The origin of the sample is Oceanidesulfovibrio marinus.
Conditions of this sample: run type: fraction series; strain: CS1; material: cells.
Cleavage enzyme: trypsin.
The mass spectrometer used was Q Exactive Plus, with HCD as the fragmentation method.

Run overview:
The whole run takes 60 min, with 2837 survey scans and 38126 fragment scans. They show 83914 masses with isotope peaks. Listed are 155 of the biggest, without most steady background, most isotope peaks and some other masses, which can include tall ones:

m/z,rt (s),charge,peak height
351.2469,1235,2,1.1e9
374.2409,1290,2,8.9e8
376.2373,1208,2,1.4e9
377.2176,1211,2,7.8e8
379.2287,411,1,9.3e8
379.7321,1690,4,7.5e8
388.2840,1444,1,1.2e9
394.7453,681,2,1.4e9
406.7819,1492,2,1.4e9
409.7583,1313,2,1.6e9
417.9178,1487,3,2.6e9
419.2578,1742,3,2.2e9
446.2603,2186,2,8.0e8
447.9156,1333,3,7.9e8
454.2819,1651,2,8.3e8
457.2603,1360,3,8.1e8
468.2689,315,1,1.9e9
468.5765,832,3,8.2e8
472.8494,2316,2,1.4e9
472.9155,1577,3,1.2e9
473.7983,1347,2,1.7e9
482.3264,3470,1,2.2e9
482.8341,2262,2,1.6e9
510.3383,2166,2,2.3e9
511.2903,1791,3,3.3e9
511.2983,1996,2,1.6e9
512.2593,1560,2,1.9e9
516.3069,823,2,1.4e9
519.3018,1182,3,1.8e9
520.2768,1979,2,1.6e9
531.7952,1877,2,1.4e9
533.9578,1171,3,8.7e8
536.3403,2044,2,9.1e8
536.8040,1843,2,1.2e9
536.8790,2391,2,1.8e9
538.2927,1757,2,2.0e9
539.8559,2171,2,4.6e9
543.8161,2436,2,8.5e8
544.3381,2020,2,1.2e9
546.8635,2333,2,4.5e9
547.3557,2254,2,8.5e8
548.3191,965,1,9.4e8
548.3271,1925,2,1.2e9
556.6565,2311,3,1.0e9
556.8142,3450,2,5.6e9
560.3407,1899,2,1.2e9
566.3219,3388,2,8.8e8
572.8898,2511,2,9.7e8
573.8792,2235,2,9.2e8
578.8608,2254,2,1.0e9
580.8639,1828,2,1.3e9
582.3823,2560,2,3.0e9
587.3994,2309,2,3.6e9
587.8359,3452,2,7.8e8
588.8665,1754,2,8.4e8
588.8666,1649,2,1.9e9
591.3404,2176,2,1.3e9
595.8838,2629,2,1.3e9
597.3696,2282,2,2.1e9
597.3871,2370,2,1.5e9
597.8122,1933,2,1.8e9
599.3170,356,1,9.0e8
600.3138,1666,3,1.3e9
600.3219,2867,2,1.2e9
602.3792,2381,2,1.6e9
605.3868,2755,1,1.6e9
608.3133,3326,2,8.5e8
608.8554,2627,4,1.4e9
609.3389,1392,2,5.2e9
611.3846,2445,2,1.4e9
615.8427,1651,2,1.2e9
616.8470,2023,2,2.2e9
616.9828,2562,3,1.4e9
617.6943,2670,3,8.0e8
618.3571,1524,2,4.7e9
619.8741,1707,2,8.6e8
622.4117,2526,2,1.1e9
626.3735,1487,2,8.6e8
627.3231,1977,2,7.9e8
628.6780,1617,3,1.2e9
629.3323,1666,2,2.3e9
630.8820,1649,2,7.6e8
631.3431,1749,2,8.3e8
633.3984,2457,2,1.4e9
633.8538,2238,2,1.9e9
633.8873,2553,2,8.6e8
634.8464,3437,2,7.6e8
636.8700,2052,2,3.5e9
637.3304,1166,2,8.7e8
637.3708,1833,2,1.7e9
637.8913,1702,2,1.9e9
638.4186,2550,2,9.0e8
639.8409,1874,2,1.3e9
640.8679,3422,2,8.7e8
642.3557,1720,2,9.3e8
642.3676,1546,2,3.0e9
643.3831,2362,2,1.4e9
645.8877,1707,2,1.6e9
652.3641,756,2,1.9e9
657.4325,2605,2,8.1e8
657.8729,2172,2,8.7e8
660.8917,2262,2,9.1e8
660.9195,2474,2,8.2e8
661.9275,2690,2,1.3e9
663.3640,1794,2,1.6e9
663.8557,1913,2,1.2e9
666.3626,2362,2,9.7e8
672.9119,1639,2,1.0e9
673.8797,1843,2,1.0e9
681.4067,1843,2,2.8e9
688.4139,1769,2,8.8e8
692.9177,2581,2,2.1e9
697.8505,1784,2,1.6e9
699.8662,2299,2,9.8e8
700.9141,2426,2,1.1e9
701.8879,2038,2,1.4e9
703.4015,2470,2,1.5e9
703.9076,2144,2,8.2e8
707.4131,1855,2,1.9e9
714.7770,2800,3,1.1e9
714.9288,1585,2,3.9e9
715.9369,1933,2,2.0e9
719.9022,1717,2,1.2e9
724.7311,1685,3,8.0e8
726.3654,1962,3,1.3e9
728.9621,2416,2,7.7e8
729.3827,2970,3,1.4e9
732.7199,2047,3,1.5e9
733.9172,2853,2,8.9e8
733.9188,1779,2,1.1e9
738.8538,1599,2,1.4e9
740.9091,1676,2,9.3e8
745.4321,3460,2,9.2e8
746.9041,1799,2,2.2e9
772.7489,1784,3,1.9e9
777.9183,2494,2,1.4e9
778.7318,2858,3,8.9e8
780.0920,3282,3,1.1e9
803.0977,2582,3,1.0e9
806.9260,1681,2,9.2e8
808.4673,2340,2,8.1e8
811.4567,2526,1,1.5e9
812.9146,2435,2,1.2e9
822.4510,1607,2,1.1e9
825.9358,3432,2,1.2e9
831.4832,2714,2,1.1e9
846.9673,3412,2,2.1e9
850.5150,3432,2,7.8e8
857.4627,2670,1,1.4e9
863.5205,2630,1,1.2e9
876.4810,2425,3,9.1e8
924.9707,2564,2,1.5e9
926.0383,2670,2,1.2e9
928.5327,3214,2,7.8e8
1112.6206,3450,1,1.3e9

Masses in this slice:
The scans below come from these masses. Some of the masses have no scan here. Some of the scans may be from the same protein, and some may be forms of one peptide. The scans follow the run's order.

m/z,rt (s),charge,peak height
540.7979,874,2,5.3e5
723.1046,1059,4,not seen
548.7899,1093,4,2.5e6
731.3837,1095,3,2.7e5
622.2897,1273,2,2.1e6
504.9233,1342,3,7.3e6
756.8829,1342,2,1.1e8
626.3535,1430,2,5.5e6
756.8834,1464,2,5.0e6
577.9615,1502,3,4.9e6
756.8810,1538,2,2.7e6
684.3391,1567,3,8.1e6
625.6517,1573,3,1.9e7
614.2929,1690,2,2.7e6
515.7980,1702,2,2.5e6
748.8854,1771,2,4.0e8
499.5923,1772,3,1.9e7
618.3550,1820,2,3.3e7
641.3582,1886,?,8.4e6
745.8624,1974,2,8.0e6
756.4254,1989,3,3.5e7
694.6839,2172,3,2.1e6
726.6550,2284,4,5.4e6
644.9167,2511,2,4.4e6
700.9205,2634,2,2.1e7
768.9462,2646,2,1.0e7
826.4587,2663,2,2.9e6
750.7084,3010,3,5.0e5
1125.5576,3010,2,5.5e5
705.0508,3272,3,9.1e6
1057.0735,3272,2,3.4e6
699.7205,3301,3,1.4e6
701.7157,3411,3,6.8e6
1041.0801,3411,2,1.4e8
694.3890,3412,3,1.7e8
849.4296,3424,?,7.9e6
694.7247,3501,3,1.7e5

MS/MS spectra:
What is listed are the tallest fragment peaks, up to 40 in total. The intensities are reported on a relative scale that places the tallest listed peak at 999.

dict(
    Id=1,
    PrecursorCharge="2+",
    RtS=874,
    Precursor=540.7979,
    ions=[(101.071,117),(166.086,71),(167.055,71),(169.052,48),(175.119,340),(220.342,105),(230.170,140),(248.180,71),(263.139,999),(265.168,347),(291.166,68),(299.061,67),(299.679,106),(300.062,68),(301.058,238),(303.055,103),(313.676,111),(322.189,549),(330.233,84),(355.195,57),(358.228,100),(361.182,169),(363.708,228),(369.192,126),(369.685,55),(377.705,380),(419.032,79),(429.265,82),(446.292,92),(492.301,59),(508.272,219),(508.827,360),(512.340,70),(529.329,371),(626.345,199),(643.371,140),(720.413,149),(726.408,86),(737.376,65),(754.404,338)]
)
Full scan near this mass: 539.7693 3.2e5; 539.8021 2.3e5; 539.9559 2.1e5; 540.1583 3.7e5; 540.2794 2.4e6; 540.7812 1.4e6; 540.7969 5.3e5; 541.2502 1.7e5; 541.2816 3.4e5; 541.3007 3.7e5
Candidate: (+229.16)-VYLDADR (probable, 85%)
Protein: Helix-turn-helix transcriptional regulator (DQK91_01655, A0A6P1ZLK0)
Ion assignments: 175.119 [y1] | 361.182 [y3] | 720.413 [b4] | 230.170 [cleaved tag] | 492.301 [b2]

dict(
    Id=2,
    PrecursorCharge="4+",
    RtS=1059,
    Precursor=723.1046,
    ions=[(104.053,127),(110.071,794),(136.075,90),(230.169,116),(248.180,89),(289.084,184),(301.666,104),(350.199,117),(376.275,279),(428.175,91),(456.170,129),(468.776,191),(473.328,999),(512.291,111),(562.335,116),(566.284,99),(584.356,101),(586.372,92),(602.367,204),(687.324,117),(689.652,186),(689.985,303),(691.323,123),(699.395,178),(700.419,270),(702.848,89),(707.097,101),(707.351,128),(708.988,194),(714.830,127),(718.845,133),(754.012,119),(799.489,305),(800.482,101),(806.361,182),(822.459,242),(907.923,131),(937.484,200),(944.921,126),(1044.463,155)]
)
Candidate: (+229.16)-GTVVNVHSM(+15.99)QSENEGHDGYEPK(+229.16) via the M+1 peak (confident, 99%)
Protein: Helix-turn-helix transcriptional regulator (DQK91_01655, A0A6P1ZLK0)
Ion assignments: 473.328 [y2] | 110.071 [immonium H] | 799.489 [b6] | 689.985 [b17^3 M+1] | 376.275 [y1] | 700.419 [b5] | 822.459 [y5] | 602.367 [y3] | 937.484 [y6] | 468.776 [b7^2] | 689.652 [b17^3] | 907.923 [b15^2] | 104.053 [immonium M] | 230.169 [cleaved tag] | 512.291 [b8^2] | 584.356 [y3-H2O] | 566.284 [y8^2] | 586.372 [b4] | 136.075 [immonium Y]

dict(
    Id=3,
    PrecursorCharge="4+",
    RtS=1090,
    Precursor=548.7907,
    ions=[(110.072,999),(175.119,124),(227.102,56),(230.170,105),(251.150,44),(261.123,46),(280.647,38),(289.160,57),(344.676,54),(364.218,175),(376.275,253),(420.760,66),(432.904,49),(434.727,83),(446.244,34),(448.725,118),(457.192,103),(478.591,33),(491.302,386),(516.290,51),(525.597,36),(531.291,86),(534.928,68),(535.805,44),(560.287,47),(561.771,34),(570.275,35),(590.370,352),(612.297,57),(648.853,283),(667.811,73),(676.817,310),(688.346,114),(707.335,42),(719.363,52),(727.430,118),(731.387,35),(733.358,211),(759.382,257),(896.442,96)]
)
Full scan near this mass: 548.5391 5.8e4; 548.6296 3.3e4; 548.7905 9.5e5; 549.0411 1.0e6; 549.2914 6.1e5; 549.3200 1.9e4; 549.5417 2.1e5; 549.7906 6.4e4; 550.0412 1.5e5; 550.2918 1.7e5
Candidate: (+229.16)-SENQAHPETEIHVDK(+229.16) (confident, 99%)
Protein: Helix-turn-helix transcriptional regulator (DQK91_01655, A0A6P1ZLK0)
Ion assignments: 110.072 [immonium H] | 491.302 [y2] | 590.370 [y3] | 676.817 [b10^2] | 648.853 [y9^2] | 759.382 [b5] | 376.275 [y1] | 733.358 [b11^2] | 364.218 [y4^2] | 727.430 [y4] | 448.725 [b6^2] | 688.346 [b4] | 230.170 [cleaved tag] | 457.192 [int PETE] | 896.442 [b6] | 667.811 [b10-H2O^2] | 534.928 [b12^3] | 420.760 [y5^2] | 612.297 [b9^2] | 227.102 [int PE] | 432.904 [y9^3] | 560.287 [b3] | 251.150 [int IH] | 535.805 [y7^2] | 707.335 [int PETEIH] | 731.387 [p^3] | 570.275 [int PETEI] | 446.244 [b2] | 561.771 [b8^2] | 478.591 [y10^3]

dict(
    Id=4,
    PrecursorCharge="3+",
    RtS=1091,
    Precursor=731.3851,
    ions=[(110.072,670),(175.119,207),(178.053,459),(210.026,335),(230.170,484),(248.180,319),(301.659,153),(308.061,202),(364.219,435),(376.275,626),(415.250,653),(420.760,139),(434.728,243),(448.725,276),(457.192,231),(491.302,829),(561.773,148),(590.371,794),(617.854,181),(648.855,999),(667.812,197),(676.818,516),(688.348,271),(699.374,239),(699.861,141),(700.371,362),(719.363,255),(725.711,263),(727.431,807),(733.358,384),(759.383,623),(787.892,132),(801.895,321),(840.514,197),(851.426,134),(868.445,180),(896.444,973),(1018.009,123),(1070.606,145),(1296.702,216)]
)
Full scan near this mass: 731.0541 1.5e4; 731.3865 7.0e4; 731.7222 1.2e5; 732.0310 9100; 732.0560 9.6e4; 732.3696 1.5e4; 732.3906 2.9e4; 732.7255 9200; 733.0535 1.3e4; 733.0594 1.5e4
The same neutral mass as scan 3, in a different charge state and at about the same time. The peaks in common include scan 3's b11^2, y1, y2, y3, y4, y4^2, y5^2 and y9^2.
Candidate: (+229.16)-SENQAHPETEIHVDK(+229.16) (confident, 99%)
Protein: Helix-turn-helix transcriptional regulator (DQK91_01655, A0A6P1ZLK0)
Ion assignments: 648.855 [y9^2] | 896.444 [b6] | 491.302 [y2] | 727.431 [y4] | 590.371 [y3] | 110.072 [immonium H] | 376.275 [y1] | 759.383 [b5] | 676.818 [b10^2] | 230.170 [cleaved tag] | 364.219 [y4^2] | 733.358 [b11^2] | 801.895 [b12^2] | 448.725 [b6^2] | 688.348 [b4] | 725.711 [p-NH3^3] | 457.192 [int PETE] | 1296.702 [y9] | 667.812 [b10-H2O^2] | 840.514 [y5] | 868.445 [a6] | 561.773 [b8^2] | 1070.606 [y7] | 420.760 [y5^2] | 851.426 [b13^2]

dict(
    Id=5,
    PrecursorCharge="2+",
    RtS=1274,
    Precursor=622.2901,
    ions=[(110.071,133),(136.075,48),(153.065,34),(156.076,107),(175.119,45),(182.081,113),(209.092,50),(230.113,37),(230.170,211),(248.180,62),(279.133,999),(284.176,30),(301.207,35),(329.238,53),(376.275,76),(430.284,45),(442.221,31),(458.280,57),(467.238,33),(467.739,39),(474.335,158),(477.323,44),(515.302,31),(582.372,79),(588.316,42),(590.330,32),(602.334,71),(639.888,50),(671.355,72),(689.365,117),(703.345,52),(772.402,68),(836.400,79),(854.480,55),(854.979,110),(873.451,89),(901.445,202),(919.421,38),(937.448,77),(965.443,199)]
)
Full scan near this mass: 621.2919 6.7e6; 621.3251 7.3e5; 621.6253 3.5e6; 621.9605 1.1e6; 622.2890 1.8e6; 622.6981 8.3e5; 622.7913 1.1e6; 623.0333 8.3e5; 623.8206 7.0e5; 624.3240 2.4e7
Candidate: (+229.16)-VEGSSM(+15.99)EPY (confident, 99%)
Protein: Helix-turn-helix transcriptional regulator (DQK91_01655, A0A6P1ZLK0)
Ion assignments: 279.133 [y2] | 230.170 [cleaved tag] | 901.445 [b7-CH4SO] | 965.443 [b7] | 689.365 [b5] | 182.081 [y1] | 836.400 [b6] | 937.448 [a7] | 671.355 [b5-H2O] | 602.334 [b4] | 772.402 [b6-CH4SO] | 458.280 [b2] | 329.238 [b1] | 136.075 [immonium Y] | 430.284 [a2] | 515.302 [b3]

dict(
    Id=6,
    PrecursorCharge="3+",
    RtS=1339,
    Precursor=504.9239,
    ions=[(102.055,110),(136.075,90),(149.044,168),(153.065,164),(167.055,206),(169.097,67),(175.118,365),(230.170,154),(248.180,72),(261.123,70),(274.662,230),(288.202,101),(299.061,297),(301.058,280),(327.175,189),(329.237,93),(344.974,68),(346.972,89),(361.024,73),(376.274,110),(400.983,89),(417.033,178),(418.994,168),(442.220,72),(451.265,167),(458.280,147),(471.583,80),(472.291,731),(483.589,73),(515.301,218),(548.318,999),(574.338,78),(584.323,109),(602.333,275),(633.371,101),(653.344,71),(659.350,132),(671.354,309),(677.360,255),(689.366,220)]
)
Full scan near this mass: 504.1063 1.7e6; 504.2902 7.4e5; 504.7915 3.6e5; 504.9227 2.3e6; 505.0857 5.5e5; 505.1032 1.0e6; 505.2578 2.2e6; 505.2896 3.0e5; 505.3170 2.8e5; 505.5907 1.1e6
Against scan 5, the neutral mass is about 269.18 Da heavier. Recurring here: that scan's b1, b2, b3, b4 and b5. Moved by the same mass: scan 5's y1 to 451.265 (y3 here), y2 to 548.318 (y4 here).
Candidate: (+229.16)-VEGSSM(+15.99)EPYIR (confident, 99%)
Protein: Helix-turn-helix transcriptional regulator (DQK91_01655, A0A6P1ZLK0)
Ion assignments: 548.318 [y4] | 175.118 [y1] | 671.354 [b5-H2O] | 602.333 [b4] | 677.360 [y5] | 274.662 [y4^2] | 689.366 [b5] | 515.301 [b3] | 451.265 [y3] | 230.170 [cleaved tag] | 458.280 [b2] | 659.350 [y5-H2O] | 102.055 [immonium E] | 584.323 [b4-H2O] | 288.202 [y2] | 329.237 [b1] | 136.075 [immonium Y] | 574.338 [a4] | 483.589 [p-CH4SO^3] | 261.123 [int PY]

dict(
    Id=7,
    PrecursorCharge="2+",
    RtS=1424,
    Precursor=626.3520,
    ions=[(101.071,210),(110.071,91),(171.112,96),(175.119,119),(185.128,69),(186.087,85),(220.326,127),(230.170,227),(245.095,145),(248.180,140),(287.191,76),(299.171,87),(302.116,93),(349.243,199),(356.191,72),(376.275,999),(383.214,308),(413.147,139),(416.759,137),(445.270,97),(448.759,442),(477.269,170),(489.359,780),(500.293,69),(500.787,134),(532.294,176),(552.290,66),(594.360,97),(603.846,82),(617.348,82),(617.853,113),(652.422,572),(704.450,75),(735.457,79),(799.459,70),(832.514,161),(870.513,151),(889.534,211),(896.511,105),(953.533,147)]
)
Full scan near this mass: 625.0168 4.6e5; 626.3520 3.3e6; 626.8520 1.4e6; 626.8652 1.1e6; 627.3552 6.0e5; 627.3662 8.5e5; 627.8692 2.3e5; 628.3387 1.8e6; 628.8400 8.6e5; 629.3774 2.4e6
Candidate: LGQGPM(+15.99)YLK(+229.16) (confident, 99%)
Protein: Helix-turn-helix transcriptional regulator (DQK91_01655, A0A6P1ZLK0)
Ion assignments: 376.275 [y1] | 489.359 [y2] | 652.422 [y3] | 448.759 [y5^2] | 230.170 [cleaved tag] | 889.534 [y6-CH4SO] | 101.071 [immonium Q] | 477.269 [y6^2] | 832.514 [y5-CH4SO] | 953.533 [y6] | 245.095 [int PM(+15.99)] | 416.759 [y5-CH4SO^2] | 617.853 [p-H2O^2 M+1] | 896.511 [y5] | 445.270 [y6-CH4SO^2] | 171.112 [b2] | 302.116 [int GPM(+15.99)] | 299.171 [b3] | 186.087 [int GQ] | 617.348 [p-H2O^2] | 735.457 [y4-CH4SO] | 356.191 [b4] | 799.459 [y4]

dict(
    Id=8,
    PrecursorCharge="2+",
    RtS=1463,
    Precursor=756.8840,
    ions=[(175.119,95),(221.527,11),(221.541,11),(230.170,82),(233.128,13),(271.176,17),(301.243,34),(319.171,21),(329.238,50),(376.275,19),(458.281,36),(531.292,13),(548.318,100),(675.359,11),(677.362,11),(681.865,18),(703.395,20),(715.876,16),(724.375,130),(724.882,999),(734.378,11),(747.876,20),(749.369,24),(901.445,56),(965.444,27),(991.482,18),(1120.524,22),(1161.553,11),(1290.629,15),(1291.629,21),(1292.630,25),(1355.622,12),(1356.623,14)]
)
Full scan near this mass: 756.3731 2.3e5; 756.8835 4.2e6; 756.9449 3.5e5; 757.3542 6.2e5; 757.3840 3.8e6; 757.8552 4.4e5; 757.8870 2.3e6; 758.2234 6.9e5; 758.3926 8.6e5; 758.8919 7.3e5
The same neutral mass as scan 6, in a different charge state, but 2 min later. Shared peaks include that scan's b1, b2, y1, y4 and y5.
Candidate: (+229.16)-VEGSSM(+15.99)EPYIR (confident, 99%)
Protein: Helix-turn-helix transcriptional regulator (DQK91_01655, A0A6P1ZLK0)
Ion assignments: 724.882 [p-CH4SO^2] | 548.318 [y4] | 175.119 [y1] | 230.170 [cleaved tag] | 901.445 [b7-CH4SO] | 329.238 [b1] | 458.281 [b2] | 301.243 [a1] | 965.444 [b7] | 1120.524 [y10-CH4SO] | 747.876 [p-H2O^2] | 991.482 [y9-CH4SO] | 271.176 [y2-NH3] | 531.292 [y4-NH3] | 677.362 [y5] | 1161.553 [b9-CH4SO]

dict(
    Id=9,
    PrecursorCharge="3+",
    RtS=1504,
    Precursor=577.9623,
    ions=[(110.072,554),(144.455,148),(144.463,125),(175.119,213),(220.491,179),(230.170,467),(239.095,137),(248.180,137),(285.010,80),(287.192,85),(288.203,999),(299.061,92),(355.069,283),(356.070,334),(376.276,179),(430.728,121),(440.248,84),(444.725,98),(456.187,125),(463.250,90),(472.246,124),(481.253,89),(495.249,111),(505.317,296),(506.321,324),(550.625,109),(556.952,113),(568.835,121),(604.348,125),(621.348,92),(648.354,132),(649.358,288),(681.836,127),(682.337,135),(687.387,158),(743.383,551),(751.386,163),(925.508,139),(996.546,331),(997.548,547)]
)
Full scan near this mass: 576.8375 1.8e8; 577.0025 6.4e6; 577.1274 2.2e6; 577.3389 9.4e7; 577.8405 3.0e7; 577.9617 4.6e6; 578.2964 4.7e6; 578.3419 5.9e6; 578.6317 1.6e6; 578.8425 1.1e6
Candidate: (+229.16)-TATTM(+15.99)HTPWGDIR (confident, 99%)
Protein: LarC family nickel insertion protein (E8L03_17245, A0ABX6NMP7)
Ion assignments: 288.203 [y2] | 110.072 [immonium H] | 743.383 [y6] | 230.170 [cleaved tag] | 175.119 [y1] | 751.386 [b5] | 687.387 [b5-CH4SO] | 456.187 [int PWGD] | 604.348 [b4] | 495.249 [b7^2] | 444.725 [b6^2]

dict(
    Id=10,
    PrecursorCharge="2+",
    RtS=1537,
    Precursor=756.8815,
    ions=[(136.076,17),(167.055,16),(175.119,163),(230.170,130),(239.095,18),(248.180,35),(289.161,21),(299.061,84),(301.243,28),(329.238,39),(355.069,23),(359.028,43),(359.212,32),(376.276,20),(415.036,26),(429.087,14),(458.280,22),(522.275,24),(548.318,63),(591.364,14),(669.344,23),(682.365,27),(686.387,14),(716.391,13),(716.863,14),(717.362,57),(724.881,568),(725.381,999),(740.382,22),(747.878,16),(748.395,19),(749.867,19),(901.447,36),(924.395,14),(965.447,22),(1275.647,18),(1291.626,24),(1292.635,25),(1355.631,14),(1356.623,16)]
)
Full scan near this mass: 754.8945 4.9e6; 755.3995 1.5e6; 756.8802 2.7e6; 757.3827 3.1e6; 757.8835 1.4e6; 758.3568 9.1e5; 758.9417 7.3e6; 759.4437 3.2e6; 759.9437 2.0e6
The same neutral mass as scan 6, at another charge, but 3 min later. Shared peaks include that scan's b1, b2, y1 and y4.
Candidate: (+229.16)-VEGSSM(+15.99)EPYIR (probable, 90%)
Protein: Helix-turn-helix transcriptional regulator (DQK91_01655, A0A6P1ZLK0)
Ion assignments: 725.381 [p-CH4SO^2 M+1] | 724.881 [p-CH4SO^2] | 175.119 [y1] | 230.170 [cleaved tag] | 548.318 [y4] | 329.238 [b1] | 901.447 [b7-CH4SO] | 301.243 [a1] | 458.280 [b2] | 965.447 [b7] | 136.076 [immonium Y] | 747.878 [p-H2O^2]

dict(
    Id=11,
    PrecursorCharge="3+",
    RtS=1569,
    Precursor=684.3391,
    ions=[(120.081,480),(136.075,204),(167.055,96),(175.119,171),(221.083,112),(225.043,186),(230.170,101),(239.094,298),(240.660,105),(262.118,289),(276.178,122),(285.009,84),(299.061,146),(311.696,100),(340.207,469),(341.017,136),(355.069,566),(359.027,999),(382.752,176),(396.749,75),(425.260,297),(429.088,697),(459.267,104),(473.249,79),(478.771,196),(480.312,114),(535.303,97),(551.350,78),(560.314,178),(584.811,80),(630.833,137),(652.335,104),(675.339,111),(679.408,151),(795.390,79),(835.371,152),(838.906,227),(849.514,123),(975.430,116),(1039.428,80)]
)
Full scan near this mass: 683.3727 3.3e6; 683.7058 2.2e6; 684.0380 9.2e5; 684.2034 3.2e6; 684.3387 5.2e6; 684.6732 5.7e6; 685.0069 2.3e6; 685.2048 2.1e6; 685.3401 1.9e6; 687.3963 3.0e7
Candidate: (+229.16)-LHAAGLGYGM(+15.99)C(+57.02)DTGGGLR (confident, 99%)
Protein: LarC family nickel insertion protein (E8L03_17245, A0ABX6NMP7)
Ion assignments: 340.207 [b5^2] | 425.260 [b7^2] | 136.075 [immonium Y] | 560.314 [y6] | 175.119 [y1] | 835.371 [y8] | 679.408 [b5] | 849.514 [b7] | 276.178 [b3^2] | 975.430 [y10-CH4SO] | 480.312 [b2] | 675.339 [y7] | 240.660 [b2^2] | 459.267 [y5] | 230.170 [cleaved tag] | 311.696 [b4^2] | 535.303 [b9^2] | 1039.428 [y10] | 551.350 [b3] | 396.749 [b6^2]

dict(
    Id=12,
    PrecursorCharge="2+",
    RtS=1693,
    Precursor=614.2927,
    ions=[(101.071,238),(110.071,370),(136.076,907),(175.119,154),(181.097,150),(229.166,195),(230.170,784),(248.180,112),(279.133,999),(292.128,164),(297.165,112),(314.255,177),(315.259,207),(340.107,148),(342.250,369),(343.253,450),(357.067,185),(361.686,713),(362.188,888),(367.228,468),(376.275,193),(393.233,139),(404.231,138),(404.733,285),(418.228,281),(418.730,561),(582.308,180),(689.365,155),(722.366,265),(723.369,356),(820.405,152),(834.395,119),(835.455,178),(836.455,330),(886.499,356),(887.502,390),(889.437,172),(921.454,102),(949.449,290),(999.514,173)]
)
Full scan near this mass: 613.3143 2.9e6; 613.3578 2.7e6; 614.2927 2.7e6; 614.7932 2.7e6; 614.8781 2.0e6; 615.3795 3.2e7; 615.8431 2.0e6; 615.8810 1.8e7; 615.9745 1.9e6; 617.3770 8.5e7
Candidate: (+229.16)-VEGSSMEPY (unlikely, 35%)
Protein: Helix-turn-helix transcriptional regulator (DQK91_01655, A0A6P1ZLK0), if the peptide is right
Ion assignments: 279.133 [y2] | 136.076 [immonium Y] | 230.170 [cleaved tag] | 949.449 [b7] | 689.365 [b5] | 820.405 [b6] | 921.454 [a7]

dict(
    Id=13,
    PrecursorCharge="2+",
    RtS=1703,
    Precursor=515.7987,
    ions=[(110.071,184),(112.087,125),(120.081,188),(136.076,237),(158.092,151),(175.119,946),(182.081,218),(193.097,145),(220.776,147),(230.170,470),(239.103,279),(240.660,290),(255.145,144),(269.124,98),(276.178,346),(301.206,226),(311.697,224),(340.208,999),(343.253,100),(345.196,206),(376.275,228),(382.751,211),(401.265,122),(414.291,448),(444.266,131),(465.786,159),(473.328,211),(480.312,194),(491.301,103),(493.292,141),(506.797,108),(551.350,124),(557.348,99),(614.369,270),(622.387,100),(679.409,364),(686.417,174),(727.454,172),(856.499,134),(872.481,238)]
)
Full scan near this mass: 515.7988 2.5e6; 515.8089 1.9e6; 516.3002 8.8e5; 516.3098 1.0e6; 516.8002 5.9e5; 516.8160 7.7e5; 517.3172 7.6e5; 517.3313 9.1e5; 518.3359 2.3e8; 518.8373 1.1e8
Against scan 11, this peptide measures about 1020.41 Da lighter. Recurring here: that scan's b2, b3, b4^2, b5 and b5^2.
Candidate: (+229.16)-LHAAGLGY (confident, 99%)
Protein: LarC family nickel insertion protein (E8L03_17245, A0ABX6NMP7)
Ion assignments: 340.208 [b5^2] | 230.170 [cleaved tag] | 679.409 [b5] | 239.103 [y2] | 136.076 [immonium Y] | 311.697 [b4^2] | 182.081 [y1] | 480.312 [b2] | 110.071 [immonium H] | 551.350 [b3] | 506.797 [p-H2O^2] | 343.253 [b1] | 622.387 [b4]

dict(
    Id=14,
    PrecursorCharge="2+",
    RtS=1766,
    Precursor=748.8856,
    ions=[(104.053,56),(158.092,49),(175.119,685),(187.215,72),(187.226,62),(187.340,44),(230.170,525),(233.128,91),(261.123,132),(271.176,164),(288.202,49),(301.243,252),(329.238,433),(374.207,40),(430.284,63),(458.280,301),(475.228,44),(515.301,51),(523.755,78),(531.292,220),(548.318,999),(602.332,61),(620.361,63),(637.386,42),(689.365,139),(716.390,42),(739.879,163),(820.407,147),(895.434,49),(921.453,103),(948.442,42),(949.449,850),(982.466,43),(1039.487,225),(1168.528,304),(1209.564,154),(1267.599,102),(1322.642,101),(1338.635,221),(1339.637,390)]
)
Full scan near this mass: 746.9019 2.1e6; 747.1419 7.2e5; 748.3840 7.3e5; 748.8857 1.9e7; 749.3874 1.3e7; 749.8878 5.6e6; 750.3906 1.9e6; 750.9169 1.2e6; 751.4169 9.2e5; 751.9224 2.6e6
Compared with scan 10, this peptide measures about 15.99 Da lighter. Shared peaks include that scan's b1, b2, y1 and y4. Shifted by that mass: scan 10's b7 to 949.449.
Candidate: (+229.16)-VEGSSMEPYIR (confident, 99%)
Protein: Helix-turn-helix transcriptional regulator (DQK91_01655, A0A6P1ZLK0)
Ion assignments: 548.318 [y4] | 949.449 [b7] | 175.119 [y1] | 230.170 [cleaved tag] | 329.238 [b1] | 1168.528 [y10] | 458.280 [b2] | 301.243 [a1] | 1039.487 [y9] | 531.292 [y4-NH3] | 271.176 [y2-NH3] | 739.879 [p-H2O^2] | 1209.564 [b9] | 820.407 [b6] | 689.365 [b5] | 261.123 [int PY] | 921.453 [a7] | 1322.642 [b10] | 233.128 [int PY-CO] | 430.284 [a2] | 602.332 [b4] | 104.053 [immonium M] | 515.301 [b3] | 158.092 [y1-NH3] | 288.202 [y2] | 895.434 [y7] | 982.466 [y8] | 374.207 [int PYI]

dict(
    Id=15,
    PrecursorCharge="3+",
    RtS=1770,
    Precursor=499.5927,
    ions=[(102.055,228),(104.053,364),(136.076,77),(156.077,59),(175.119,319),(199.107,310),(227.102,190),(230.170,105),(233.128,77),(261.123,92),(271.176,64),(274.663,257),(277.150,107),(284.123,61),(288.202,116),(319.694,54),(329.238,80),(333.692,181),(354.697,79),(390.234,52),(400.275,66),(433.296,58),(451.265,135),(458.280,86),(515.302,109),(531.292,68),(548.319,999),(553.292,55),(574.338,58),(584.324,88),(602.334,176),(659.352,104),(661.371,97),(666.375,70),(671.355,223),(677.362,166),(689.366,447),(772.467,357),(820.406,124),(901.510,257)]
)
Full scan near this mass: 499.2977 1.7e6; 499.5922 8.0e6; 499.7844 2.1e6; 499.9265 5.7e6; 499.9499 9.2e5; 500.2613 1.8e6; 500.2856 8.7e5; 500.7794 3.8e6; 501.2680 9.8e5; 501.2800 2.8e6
The same neutral mass as scan 14, at another charge and at about the same time. The peaks in common include that scan's b2, b3, b4, b5, b6, y1, y2 and y4.
Candidate: (+229.16)-VEGSSMEPYIR (confident, 99%)
Protein: Helix-turn-helix transcriptional regulator (DQK91_01655, A0A6P1ZLK0)
Ion assignments: 548.319 [y4] | 689.366 [b5] | 104.053 [immonium M] | 175.119 [y1] | 199.107 [int EP-CO] | 274.663 [y4^2] | 102.055 [immonium E] | 671.355 [b5-H2O] | 227.102 [int EP] | 602.334 [b4] | 677.362 [y5] | 451.265 [y3] | 820.406 [b6] | 288.202 [y2] | 515.302 [b3] | 230.170 [cleaved tag] | 659.352 [y5-H2O] | 661.371 [a5] | 261.123 [int PY] | 584.324 [b4-H2O] | 458.280 [b2] | 329.238 [b1] | 233.128 [int PY-CO] | 136.076 [immonium Y] | 531.292 [y4-NH3] | 271.176 [y2-NH3] | 574.338 [a4]

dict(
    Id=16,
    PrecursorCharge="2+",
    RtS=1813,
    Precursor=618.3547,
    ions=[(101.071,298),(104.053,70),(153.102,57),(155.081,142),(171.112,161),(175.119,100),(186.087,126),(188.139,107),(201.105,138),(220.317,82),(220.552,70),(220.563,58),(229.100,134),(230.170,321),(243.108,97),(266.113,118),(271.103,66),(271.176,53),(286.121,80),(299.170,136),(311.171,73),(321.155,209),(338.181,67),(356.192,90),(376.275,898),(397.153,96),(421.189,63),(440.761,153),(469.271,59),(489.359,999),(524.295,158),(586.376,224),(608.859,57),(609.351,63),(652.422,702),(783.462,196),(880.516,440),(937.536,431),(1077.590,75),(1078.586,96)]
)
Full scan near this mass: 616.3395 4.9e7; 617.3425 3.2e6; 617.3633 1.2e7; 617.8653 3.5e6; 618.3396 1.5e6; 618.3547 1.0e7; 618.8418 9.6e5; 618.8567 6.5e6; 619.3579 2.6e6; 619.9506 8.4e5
Compared with scan 7, the neutral mass is about 15.99 Da lighter. The peaks in common include that scan's b2, b3, b4, y1, y2 and y3. Shifted by that mass, divided by the ion's charge: that scan's y4 to 783.462, y5 to 880.516, y5^2 to 440.761, y6 to 937.536, y6^2 to 469.271.
Candidate: LGQGPMYLK(+229.16) (confident, 99%)
Protein: Helix-turn-helix transcriptional regulator (DQK91_01655, A0A6P1ZLK0)
Ion assignments: 489.359 [y2] | 376.275 [y1] | 652.422 [y3] | 880.516 [y5] | 937.536 [y6] | 230.170 [cleaved tag] | 101.071 [immonium Q] | 783.462 [y4] | 171.112 [b2] | 440.761 [y5^2] | 155.081 [int GP] | 201.105 [int PM-CO] | 299.170 [b3] | 229.100 [int PM] | 186.087 [int GQ] | 243.108 [int GQG] | 356.192 [b4] | 286.121 [int GPM] | 104.053 [immonium M] | 338.181 [b4-H2O] | 609.351 [p-H2O^2] | 469.271 [y6^2] | 153.102 [b2-H2O] | 271.176 [a3]

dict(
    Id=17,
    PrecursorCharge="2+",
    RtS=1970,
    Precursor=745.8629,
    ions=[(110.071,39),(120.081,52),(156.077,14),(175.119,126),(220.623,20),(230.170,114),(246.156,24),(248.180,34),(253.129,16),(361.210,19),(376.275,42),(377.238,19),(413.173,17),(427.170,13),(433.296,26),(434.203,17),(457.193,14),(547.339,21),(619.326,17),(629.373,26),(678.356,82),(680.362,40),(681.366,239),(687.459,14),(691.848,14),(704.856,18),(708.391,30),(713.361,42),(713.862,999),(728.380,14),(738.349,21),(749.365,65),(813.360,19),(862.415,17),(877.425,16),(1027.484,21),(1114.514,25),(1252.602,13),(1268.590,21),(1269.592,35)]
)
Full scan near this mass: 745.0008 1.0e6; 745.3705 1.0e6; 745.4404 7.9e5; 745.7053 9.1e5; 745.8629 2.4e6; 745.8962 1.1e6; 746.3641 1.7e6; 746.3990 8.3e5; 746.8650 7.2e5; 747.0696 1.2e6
Candidate: (+229.16)-M(+15.99)SSFDQVFER (probable, 90%)
Protein: Helix-turn-helix transcriptional regulator (DQK91_01655, A0A6P1ZLK0)
Ion assignments: 713.862 [p-CH4SO^2] | 175.119 [y1] | 230.170 [cleaved tag] | 678.356 [y5] | 749.365 [b5-CH4SO] | 120.081 [immonium F] | 1114.514 [y9] | 1027.484 [y8] | 813.360 [b5] | 434.203 [y3-NH3] | 877.425 [b6-CH4SO] | 1252.602 [b9-CH4SO]

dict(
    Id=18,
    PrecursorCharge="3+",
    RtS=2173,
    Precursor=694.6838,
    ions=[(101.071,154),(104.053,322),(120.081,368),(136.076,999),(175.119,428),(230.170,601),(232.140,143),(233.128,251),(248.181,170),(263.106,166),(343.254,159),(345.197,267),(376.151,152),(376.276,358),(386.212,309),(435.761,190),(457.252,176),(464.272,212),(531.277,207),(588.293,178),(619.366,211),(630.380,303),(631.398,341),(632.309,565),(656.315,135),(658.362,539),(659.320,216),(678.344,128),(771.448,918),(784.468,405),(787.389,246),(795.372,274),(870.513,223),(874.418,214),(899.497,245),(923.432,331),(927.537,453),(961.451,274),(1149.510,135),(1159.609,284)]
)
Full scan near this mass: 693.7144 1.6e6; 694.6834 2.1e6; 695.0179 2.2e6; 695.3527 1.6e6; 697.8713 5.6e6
Candidate: (+229.16)-SEEGYQPYDGPAALSLR (probable, 90%)
Protein: Helix-turn-helix transcriptional regulator (DQK91_01655, A0A6P1ZLK0)
Ion assignments: 136.076 [immonium Y] | 230.170 [cleaved tag] | 632.309 [b4] | 175.119 [y1] | 784.468 [y8] | 923.432 [b6] | 1159.609 [y11] | 795.372 [b5] | 899.497 [y9] | 874.418 [y16-H2O^2] | 101.071 [immonium Q] | 376.151 [int PYD]

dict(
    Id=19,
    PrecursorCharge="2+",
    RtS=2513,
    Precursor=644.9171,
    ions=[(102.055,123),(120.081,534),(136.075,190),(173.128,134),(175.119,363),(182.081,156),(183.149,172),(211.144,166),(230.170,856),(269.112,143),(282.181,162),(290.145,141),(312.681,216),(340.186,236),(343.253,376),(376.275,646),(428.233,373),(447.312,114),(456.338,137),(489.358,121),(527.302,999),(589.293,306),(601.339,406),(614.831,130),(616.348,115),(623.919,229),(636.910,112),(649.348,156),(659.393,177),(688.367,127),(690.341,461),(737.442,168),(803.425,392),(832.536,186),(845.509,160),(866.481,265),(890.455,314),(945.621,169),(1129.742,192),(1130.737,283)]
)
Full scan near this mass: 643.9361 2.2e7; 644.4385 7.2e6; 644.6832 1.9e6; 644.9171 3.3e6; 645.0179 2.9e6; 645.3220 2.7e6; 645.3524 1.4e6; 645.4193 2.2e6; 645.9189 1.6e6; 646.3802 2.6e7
Candidate: (+229.16)-GELSLLAK(+229.16) (likely, 75%); or (+229.16)-ILESAGLK(+229.16) (unlikely, 5%)
Protein: Sigma-54-dependent Fis family transcriptional regulator (DQK91_03110, A0A6P1ZKK7), if the peptide is right
Ion assignments under the best match: 230.170 [cleaved tag] | 376.275 [y1] | 102.055 [immonium E] | 616.348 [b4] | 447.312 [y2]

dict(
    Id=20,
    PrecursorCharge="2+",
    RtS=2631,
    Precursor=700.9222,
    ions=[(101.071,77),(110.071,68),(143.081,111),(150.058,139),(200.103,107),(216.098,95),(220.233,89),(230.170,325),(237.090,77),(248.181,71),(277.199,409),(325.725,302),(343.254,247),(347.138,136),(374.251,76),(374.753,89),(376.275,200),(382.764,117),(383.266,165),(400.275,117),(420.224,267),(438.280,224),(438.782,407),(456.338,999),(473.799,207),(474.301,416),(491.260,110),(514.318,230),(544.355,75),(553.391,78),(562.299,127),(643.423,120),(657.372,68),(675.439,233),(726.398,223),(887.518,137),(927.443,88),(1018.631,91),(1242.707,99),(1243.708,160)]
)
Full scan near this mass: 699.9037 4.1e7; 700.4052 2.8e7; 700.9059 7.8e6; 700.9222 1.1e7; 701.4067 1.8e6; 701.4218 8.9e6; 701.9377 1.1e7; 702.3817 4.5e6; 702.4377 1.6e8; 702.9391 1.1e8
Candidate: (+229.16)-GLNPDWLK(+229.16) (probable, 95%)
Protein: Helix-turn-helix transcriptional regulator (DQK91_01655, A0A6P1ZLK0)
Ion assignments: 230.170 [cleaved tag] | 675.439 [y3] | 514.318 [b3] | 726.398 [b5] | 376.275 [y1] | 887.518 [y5] | 400.275 [b2]

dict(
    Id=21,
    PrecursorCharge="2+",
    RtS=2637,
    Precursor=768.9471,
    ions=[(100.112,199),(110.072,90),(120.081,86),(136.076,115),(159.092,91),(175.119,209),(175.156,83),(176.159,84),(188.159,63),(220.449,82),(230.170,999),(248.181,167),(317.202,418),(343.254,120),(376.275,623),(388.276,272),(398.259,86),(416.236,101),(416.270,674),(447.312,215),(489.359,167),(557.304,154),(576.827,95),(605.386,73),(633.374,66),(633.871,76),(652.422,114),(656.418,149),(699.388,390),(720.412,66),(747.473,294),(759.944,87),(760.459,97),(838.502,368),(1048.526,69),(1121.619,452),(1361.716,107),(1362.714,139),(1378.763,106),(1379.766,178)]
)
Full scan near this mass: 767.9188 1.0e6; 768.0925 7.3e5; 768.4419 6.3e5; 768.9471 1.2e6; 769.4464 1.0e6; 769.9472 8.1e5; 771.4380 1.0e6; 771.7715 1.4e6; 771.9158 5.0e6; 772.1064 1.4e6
Candidate: (+229.16)-SVPADWYLK(+229.16) (confident, 99%)
Protein: Helix-turn-helix transcriptional regulator (DQK91_01655, A0A6P1ZLK0)
Ion assignments: 230.170 [cleaved tag] | 416.270 [b2] | 376.275 [y1] | 1121.619 [y7] | 317.202 [b1] | 699.388 [b5] | 838.502 [y4] | 388.276 [a2] | 489.359 [y2] | 136.076 [immonium Y] | 652.422 [y3] | 159.092 [immonium W] | 759.944 [p-H2O^2] | 398.259 [b2-H2O] | 1048.526 [b7]

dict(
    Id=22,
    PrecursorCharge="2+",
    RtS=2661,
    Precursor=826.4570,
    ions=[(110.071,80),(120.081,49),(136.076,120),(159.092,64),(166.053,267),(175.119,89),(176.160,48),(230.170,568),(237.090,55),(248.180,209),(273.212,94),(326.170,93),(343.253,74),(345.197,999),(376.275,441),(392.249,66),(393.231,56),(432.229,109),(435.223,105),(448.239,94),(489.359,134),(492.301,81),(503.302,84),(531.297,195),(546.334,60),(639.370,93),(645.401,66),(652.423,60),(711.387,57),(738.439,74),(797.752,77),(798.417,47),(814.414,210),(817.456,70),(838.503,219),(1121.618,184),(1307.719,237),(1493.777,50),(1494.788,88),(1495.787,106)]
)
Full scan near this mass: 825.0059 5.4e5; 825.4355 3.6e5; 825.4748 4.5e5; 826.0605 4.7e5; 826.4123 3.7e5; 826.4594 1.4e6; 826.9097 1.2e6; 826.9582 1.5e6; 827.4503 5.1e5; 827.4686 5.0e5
Against scan 21, the neutral mass is about 115.02 Da heavier. Recurring here: that scan's y1, y2, y3, y4 and y7. Shifted by that mass: scan 21's b1 to 432.229 (b2 here), b2 to 531.297 (b3 here), b5 to 814.414 (b6 here).
Candidate: (+229.16)-N(+0.98)SVPADWYLK(+229.16) (confident, 99%)
Protein: Helix-turn-helix transcriptional regulator (DQK91_01655, A0A6P1ZLK0)
Ion assignments: 345.197 [b1] | 230.170 [cleaved tag] | 376.275 [y1] | 1307.719 [y9] | 838.503 [y4] | 814.414 [b6] | 531.297 [b3] | 1121.618 [y7] | 489.359 [y2] | 136.076 [immonium Y] | 432.229 [b2] | 503.302 [a3] | 817.456 [p-H2O^2] | 159.092 [immonium W] | 652.423 [y3]

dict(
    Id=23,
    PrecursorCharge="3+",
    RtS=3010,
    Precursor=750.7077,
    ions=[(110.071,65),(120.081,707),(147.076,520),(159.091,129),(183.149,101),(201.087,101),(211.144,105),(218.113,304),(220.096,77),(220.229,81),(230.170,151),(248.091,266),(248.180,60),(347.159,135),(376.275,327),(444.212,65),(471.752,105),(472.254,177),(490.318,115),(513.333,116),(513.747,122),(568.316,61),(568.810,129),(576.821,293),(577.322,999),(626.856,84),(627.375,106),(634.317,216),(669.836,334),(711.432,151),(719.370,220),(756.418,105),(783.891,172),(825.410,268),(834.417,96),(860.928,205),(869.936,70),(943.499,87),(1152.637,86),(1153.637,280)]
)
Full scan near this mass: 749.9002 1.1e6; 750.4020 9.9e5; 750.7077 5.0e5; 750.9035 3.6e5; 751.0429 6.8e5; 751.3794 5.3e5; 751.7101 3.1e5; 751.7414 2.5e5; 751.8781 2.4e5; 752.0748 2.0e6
Candidate: (+229.16)-VVC(+57.02)DDAHLQAVETAFFAQ (confident, 99%)
Protein: LarC family nickel insertion protein (E8L03_17245, A0ABX6NMP7)
Ion assignments: 120.081 [immonium F] | 147.076 [y1] | 669.836 [b10^2] | 218.113 [y2] | 825.410 [b13-H2O^2] | 719.370 [b11^2] | 634.317 [b9^2] | 860.928 [b14-H2O^2] | 783.891 [b12^2] | 230.170 [cleaved tag] | 513.747 [b7^2] | 201.087 [y2-NH3] | 834.417 [b13^2] | 869.936 [b14^2] | 110.071 [immonium H]

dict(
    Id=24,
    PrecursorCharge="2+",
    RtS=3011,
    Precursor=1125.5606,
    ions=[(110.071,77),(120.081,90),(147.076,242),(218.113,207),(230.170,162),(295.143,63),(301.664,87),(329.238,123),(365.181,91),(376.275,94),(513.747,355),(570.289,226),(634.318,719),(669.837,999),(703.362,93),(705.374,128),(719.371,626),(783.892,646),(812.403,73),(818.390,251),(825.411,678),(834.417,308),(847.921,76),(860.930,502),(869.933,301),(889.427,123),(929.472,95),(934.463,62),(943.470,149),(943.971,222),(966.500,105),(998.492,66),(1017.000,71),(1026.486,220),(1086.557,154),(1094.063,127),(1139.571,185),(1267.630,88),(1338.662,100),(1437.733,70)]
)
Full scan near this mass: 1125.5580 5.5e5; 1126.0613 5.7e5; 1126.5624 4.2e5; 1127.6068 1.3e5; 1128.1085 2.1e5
The same neutral mass as scan 23, in a different charge state and at about the same time. Recurring here: that scan's b9^2, b10^2, b11^2, b12^2, b13^2, b14^2, y1 and y2.
Candidate: (+229.16)-VVC(+57.02)DDAHLQAVETAFFAQ (confident, 99%)
Protein: LarC family nickel insertion protein (E8L03_17245, A0ABX6NMP7)
Ion assignments: 669.837 [b10^2] | 634.318 [b9^2] | 825.411 [b13-H2O^2] | 783.892 [b12^2] | 719.371 [b11^2] | 860.930 [b14-H2O^2] | 834.417 [b13^2] | 869.933 [b14^2] | 818.390 [b5] | 147.076 [y1] | 943.971 [b15^2 M+1] | 1026.486 [b7] | 218.113 [y2] | 1139.571 [b8] | 230.170 [cleaved tag] | 943.470 [b15^2] | 889.427 [b6] | 329.238 [b1] | 1338.662 [b10] | 703.362 [b4] | 365.181 [y3] | 120.081 [immonium F] | 1267.630 [b9] | 110.071 [immonium H] | 1017.000 [b16^2] | 1437.733 [b11] | 998.492 [a7] | 295.143 [int FF] | 934.463 [b15-H2O^2]

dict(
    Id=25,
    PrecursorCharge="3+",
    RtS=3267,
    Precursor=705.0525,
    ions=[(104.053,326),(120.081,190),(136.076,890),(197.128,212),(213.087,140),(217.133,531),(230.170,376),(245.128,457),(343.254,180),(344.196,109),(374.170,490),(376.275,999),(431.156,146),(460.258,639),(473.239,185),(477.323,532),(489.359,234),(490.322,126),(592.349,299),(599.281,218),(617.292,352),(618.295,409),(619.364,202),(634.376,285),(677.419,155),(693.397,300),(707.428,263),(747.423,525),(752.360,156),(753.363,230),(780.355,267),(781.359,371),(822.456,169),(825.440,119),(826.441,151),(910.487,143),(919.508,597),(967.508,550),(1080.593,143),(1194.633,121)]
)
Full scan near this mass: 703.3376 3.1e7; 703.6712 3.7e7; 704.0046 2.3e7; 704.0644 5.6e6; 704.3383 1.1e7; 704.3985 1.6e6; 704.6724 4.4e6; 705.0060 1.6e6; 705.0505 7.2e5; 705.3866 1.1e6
Candidate: (+229.16)-LFEQYGLNPDW(+31.99)LK(+229.16) (probable, 90%)
Protein: Helix-turn-helix transcriptional regulator (DQK91_01655, A0A6P1ZLK0)
Ion assignments: 376.275 [y1] | 136.076 [immonium Y] | 460.258 [y5^2] | 919.508 [y5] | 967.508 [b6] | 747.423 [b4] | 230.170 [cleaved tag] | 707.428 [y3] | 489.359 [y2] | 619.364 [b3] | 120.081 [immonium F] | 343.254 [b1] | 822.456 [y4] | 431.156 [int PDW(+31.99)] | 910.487 [b5] | 1080.593 [b7] | 213.087 [int PD] | 490.322 [b2] | 1194.633 [b8]

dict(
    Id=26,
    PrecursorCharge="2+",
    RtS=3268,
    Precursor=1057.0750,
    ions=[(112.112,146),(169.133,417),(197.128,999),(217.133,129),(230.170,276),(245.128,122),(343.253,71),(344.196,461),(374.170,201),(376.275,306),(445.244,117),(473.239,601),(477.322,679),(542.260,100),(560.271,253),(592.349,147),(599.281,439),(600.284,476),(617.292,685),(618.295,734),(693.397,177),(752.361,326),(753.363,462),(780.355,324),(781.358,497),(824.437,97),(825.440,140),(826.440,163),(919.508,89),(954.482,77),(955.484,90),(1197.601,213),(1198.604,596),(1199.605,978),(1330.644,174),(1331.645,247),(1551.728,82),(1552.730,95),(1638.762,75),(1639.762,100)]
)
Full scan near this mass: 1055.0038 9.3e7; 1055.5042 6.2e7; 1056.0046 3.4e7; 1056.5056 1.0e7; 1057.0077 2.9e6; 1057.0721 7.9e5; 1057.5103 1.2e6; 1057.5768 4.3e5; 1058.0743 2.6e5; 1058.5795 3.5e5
Candidate: unassigned

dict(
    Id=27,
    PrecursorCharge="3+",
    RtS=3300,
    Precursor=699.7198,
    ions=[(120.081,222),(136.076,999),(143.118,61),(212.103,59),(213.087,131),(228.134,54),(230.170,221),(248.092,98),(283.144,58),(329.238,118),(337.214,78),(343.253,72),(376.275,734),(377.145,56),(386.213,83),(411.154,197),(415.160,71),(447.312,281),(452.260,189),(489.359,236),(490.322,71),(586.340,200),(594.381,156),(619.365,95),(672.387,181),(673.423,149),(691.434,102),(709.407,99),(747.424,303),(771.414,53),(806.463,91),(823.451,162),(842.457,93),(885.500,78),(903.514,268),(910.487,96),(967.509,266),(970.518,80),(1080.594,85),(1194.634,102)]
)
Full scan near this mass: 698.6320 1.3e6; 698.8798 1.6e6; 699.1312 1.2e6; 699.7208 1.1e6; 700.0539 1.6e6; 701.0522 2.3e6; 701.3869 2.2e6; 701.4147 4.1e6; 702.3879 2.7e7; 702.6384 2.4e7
Relative to scan 25, the neutral mass is about 16.00 Da lighter. The peaks in common include that scan's b3, b4, b5, b6, b7, b8, y1 and y2. Moved by the same mass, divided by the ion's charge: that scan's y3 to 691.434, y4 to 806.463, y5 to 903.514, y5^2 to 452.260.
Candidate: (+229.16)-LFEQYGLNPDW(+15.99)LK(+229.16) (probable, 90%)
Protein: Helix-turn-helix transcriptional regulator (DQK91_01655, A0A6P1ZLK0)
Ion assignments: 136.076 [immonium Y] | 376.275 [y1] | 747.424 [b4] | 903.514 [y5] | 967.509 [b6] | 489.359 [y2] | 120.081 [immonium F] | 230.170 [cleaved tag] | 452.260 [y5^2] | 673.423 [y3-H2O] | 213.087 [int PD] | 691.434 [y3] | 1194.634 [b8] | 910.487 [b5] | 619.365 [b3] | 806.463 [y4] | 1080.594 [b7] | 885.500 [y5-H2O] | 343.253 [b1] | 415.160 [int PDW(+15.99)] | 490.322 [b2] | 212.103 [int NP] | 228.134 [int LN]

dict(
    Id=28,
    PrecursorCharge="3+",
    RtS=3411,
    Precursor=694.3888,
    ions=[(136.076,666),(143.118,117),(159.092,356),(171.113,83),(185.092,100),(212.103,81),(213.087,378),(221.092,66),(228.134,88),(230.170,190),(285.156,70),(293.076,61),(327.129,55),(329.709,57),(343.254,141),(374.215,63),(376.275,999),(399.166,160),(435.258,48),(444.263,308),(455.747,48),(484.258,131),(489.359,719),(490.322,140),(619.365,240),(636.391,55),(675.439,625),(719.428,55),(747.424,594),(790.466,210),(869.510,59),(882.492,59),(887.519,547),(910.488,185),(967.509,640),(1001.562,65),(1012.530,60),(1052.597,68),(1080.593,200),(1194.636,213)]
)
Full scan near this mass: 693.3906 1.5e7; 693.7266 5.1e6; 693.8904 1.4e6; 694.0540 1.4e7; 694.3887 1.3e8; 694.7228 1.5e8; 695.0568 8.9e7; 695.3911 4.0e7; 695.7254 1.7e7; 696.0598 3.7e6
Relative to scan 27, this peptide measures about 15.99 Da lighter. Recurring here: scan 27's b3, b4, b5, b6, b7, b8, y1 and y2. Moved by the same mass, divided by the ion's charge: that scan's y3 to 675.439, y4 to 790.466, y5 to 887.519, y5^2 to 444.263.
Candidate: (+229.16)-LFEQYGLNPDWLK(+229.16) (confident, 99%)
Protein: Helix-turn-helix transcriptional regulator (DQK91_01655, A0A6P1ZLK0)
Ion assignments: 376.275 [y1] | 489.359 [y2] | 136.076 [immonium Y] | 967.509 [b6] | 675.439 [y3] | 747.424 [b4] | 887.519 [y5] | 213.087 [int PD] | 159.092 [immonium W] | 444.263 [y5^2] | 619.365 [b3] | 1194.636 [b8] | 790.466 [y4] | 1080.593 [b7] | 230.170 [cleaved tag] | 910.488 [b5] | 399.166 [int PDW] | 343.254 [b1] | 490.322 [b2] | 143.118 [int GL-CO] | 185.092 [int PD-CO] | 228.134 [int LN] | 171.113 [int GL] | 212.103 [int NP] | 285.156 [int GLN] | 1052.597 [a7] | 221.092 [int YG] | 1001.562 [y6] | 882.492 [a5] | 869.510 [y5-H2O] | 329.709 [y3-NH3^2] | 719.428 [a4] | 327.129 [int NPD] | 435.258 [y5-H2O^2]

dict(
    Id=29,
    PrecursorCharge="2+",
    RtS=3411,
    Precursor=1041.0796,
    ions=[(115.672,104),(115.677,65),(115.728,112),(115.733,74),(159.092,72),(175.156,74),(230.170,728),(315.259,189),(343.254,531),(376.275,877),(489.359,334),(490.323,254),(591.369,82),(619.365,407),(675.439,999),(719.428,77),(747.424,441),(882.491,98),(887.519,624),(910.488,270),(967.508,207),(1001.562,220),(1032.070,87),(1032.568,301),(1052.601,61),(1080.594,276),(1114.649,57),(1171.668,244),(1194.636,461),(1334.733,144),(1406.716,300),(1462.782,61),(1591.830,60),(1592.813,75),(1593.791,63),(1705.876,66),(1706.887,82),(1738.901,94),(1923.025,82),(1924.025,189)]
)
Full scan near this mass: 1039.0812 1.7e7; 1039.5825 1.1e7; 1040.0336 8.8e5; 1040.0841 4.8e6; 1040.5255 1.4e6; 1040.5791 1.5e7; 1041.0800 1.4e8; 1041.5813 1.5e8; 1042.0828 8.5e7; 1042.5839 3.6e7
The same neutral mass as scan 28, in a different charge state and at about the same time. Shared peaks include that scan's b6, b7, b8, y1, y2, y3, y5 and y6.
Candidate: (+229.16)-LFEQYGLNPDWLK(+229.16) (confident, 99%)
Protein: Helix-turn-helix transcriptional regulator (DQK91_01655, A0A6P1ZLK0)
Ion assignments: 675.439 [y3] | 376.275 [y1] | 230.170 [cleaved tag] | 887.519 [y5] | 343.254 [b1] | 1194.636 [b8] | 747.424 [b4] | 619.365 [b3] | 489.359 [y2] | 1032.568 [p-NH3^2] | 1406.716 [b10] | 1080.594 [b7] | 910.488 [b5] | 490.323 [b2] | 1171.668 [y8] | 1001.562 [y6] | 967.508 [b6] | 315.259 [a1] | 1334.733 [y9] | 882.491 [a5] | 1738.901 [y12] | 1032.070 [p-H2O^2] | 1706.887 [b12 M+1] | 591.369 [a3] | 719.428 [a4] | 159.092 [immonium W] | 1705.876 [b12] | 1462.782 [y10] | 1052.601 [a7] | 1591.830 [y11] | 1114.649 [y7]

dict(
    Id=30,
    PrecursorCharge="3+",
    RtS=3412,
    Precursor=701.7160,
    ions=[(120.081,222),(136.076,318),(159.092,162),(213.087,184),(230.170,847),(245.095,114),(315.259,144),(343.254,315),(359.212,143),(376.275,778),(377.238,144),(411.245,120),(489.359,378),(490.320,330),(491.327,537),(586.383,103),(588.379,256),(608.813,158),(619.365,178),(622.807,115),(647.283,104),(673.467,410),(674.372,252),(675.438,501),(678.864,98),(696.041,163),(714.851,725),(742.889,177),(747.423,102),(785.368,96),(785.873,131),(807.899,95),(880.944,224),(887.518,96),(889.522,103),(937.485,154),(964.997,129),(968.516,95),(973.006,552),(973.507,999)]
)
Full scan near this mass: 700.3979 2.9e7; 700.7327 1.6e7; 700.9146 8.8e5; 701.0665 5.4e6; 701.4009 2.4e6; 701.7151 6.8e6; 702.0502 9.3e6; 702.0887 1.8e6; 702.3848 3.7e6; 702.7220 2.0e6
Relative to scan 29, the neutral mass is about 21.98 Da heavier. Shared peaks include that scan's b1, b2, b3, b4, y1, y2 and y3.
Candidate: (+229.16)-LFEQYGLNPDWLK(+229.16) with a sodium ion in place of a proton (+21.982 Da); the site is not settled (probable, 90%)
Protein: Helix-turn-helix transcriptional regulator (DQK91_01655, A0A6P1ZLK0)
Ion assignments: 230.170 [cleaved tag] | 376.275 [y1] | 675.438 [y3] | 489.359 [y2] | 490.320 [b2] | 136.076 [immonium Y] | 343.254 [b1] | 880.944 [y12^2] | 120.081 [immonium F] | 619.365 [b3] | 742.889 [y10^2] | 696.041 [p-NH3^3] | 159.092 [immonium W] | 315.259 [a1] | 747.423 [b4] | 678.864 [y9^2]

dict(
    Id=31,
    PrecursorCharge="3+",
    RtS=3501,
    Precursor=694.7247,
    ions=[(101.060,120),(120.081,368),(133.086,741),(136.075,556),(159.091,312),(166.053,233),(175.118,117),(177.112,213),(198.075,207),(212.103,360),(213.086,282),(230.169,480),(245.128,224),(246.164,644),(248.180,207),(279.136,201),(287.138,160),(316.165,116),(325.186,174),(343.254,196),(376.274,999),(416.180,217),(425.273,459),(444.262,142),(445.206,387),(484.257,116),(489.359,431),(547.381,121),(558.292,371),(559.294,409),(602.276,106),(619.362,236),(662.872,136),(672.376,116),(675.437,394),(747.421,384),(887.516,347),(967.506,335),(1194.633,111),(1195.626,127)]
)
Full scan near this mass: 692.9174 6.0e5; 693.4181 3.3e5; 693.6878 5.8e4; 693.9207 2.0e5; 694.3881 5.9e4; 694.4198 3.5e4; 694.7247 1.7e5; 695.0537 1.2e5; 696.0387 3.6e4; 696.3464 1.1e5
Candidate: (+229.16)-LFEQYGLNPDWLK(+229.16) via the M+1 peak (confident, 99%)
Protein: Helix-turn-helix transcriptional regulator (DQK91_01655, A0A6P1ZLK0)
Ion assignments: 376.274 [y1] | 136.075 [immonium Y] | 230.169 [cleaved tag] | 489.359 [y2] | 675.437 [y3] | 747.421 [b4] | 120.081 [immonium F] | 212.103 [int NP] | 887.516 [y5] | 967.506 [b6] | 159.091 [immonium W] | 213.086 [int PD] | 619.362 [b3] | 343.254 [b1] | 325.186 [int LNP] | 444.262 [y5^2] | 1194.633 [b8]

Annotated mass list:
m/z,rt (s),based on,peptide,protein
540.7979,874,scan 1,(+229.16)-VYLDADR,Helix-turn-helix transcriptional regulator (A0A6P1ZLK0)
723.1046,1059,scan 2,(+229.16)-GTVVNVHSM(+15.99)QSENEGHDGYEPK(+229.16) via the M+1 peak,Helix-turn-helix transcriptional regulator (A0A6P1ZLK0)
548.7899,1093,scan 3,(+229.16)-SENQAHPETEIHVDK(+229.16),Helix-turn-helix transcriptional regulator (A0A6P1ZLK0)
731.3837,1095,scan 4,(+229.16)-SENQAHPETEIHVDK(+229.16),Helix-turn-helix transcriptional regulator (A0A6P1ZLK0)
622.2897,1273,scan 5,(+229.16)-VEGSSM(+15.99)EPY,Helix-turn-helix transcriptional regulator (A0A6P1ZLK0)
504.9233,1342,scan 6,(+229.16)-VEGSSM(+15.99)EPYIR,Helix-turn-helix transcriptional regulator (A0A6P1ZLK0)
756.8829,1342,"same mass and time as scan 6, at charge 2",(+229.16)-VEGSSM(+15.99)EPYIR,Helix-turn-helix transcriptional regulator (A0A6P1ZLK0)
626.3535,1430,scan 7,LGQGPM(+15.99)YLK(+229.16),Helix-turn-helix transcriptional regulator (A0A6P1ZLK0)
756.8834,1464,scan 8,(+229.16)-VEGSSM(+15.99)EPYIR,Helix-turn-helix transcriptional regulator (A0A6P1ZLK0)
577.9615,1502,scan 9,(+229.16)-TATTM(+15.99)HTPWGDIR,LarC family nickel insertion protein (A0ABX6NMP7)
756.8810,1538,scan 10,(+229.16)-VEGSSM(+15.99)EPYIR,Helix-turn-helix transcriptional regulator (A0A6P1ZLK0)
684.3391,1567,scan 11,(+229.16)-LHAAGLGYGM(+15.99)C(+57.02)DTGGGLR,LarC family nickel insertion protein (A0ABX6NMP7)
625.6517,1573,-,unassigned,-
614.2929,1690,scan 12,(+229.16)-VEGSSMEPY (only a guess),"Helix-turn-helix transcriptional regulator (A0A6P1ZLK0), if the peptide is right"
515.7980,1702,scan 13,(+229.16)-LHAAGLGY,LarC family nickel insertion protein (A0ABX6NMP7)
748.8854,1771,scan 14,(+229.16)-VEGSSMEPYIR,Helix-turn-helix transcriptional regulator (A0A6P1ZLK0)
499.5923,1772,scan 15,(+229.16)-VEGSSMEPYIR,Helix-turn-helix transcriptional regulator (A0A6P1ZLK0)
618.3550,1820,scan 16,LGQGPMYLK(+229.16),Helix-turn-helix transcriptional regulator (A0A6P1ZLK0)
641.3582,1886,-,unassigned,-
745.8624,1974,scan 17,(+229.16)-M(+15.99)SSFDQVFER,Helix-turn-helix transcriptional regulator (A0A6P1ZLK0)
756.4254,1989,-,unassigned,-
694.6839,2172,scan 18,(+229.16)-SEEGYQPYDGPAALSLR,Helix-turn-helix transcriptional regulator (A0A6P1ZLK0)
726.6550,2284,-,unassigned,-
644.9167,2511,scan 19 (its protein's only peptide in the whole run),(+229.16)-GELSLLAK(+229.16) (uncertain),"Sigma-54-dependent Fis family transcriptional regulator (A0A6P1ZKK7), if the peptide is right (rests on one peptide)"
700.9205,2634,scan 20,(+229.16)-GLNPDWLK(+229.16),Helix-turn-helix transcriptional regulator (A0A6P1ZLK0)
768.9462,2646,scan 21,(+229.16)-SVPADWYLK(+229.16),Helix-turn-helix transcriptional regulator (A0A6P1ZLK0)
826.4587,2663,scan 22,(+229.16)-N(+0.98)SVPADWYLK(+229.16),Helix-turn-helix transcriptional regulator (A0A6P1ZLK0)
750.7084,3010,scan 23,(+229.16)-VVC(+57.02)DDAHLQAVETAFFAQ,LarC family nickel insertion protein (A0ABX6NMP7)
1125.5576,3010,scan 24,(+229.16)-VVC(+57.02)DDAHLQAVETAFFAQ,LarC family nickel insertion protein (A0ABX6NMP7)
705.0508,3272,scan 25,(+229.16)-LFEQYGLNPDW(+31.99)LK(+229.16),Helix-turn-helix transcriptional regulator (A0A6P1ZLK0)
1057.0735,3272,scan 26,unassigned,-
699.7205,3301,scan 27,(+229.16)-LFEQYGLNPDW(+15.99)LK(+229.16),Helix-turn-helix transcriptional regulator (A0A6P1ZLK0)
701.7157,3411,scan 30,"(+229.16)-LFEQYGLNPDWLK(+229.16) and a sodium ion in place of a proton (+21.982 Da), position not fixed by the fragments",Helix-turn-helix transcriptional regulator (A0A6P1ZLK0)
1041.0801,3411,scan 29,(+229.16)-LFEQYGLNPDWLK(+229.16),Helix-turn-helix transcriptional regulator (A0A6P1ZLK0)
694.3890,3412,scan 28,(+229.16)-LFEQYGLNPDWLK(+229.16),Helix-turn-helix transcriptional regulator (A0A6P1ZLK0)
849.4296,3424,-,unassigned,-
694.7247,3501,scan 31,(+229.16)-LFEQYGLNPDWLK(+229.16) via the M+1 peak,Helix-turn-helix transcriptional regulator (A0A6P1ZLK0)

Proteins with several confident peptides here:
- Scans 1, 2, 3, 4, 5, 6, 7, 8, 10, 14, 15, 16, 17, 18, 20, 21, 22, 25, 27, 28, 29, 30 and 31: 12 peptides of Helix-turn-helix transcriptional regulator (DQK91_01655, A0A6P1ZLK0). These scans cover residues 1-10, 41-89, 102-123, 144-154, 188-194 and 201-215 of its 231 residues. Scan 12 may belong here too.
- Scans 9, 11, 13, 23 and 24: 4 peptides of LarC family nickel insertion protein (E8L03_17245, A0ABX6NMP7). These scans cover residues 215-232, 294-311 and 330-342 of its 382 residues.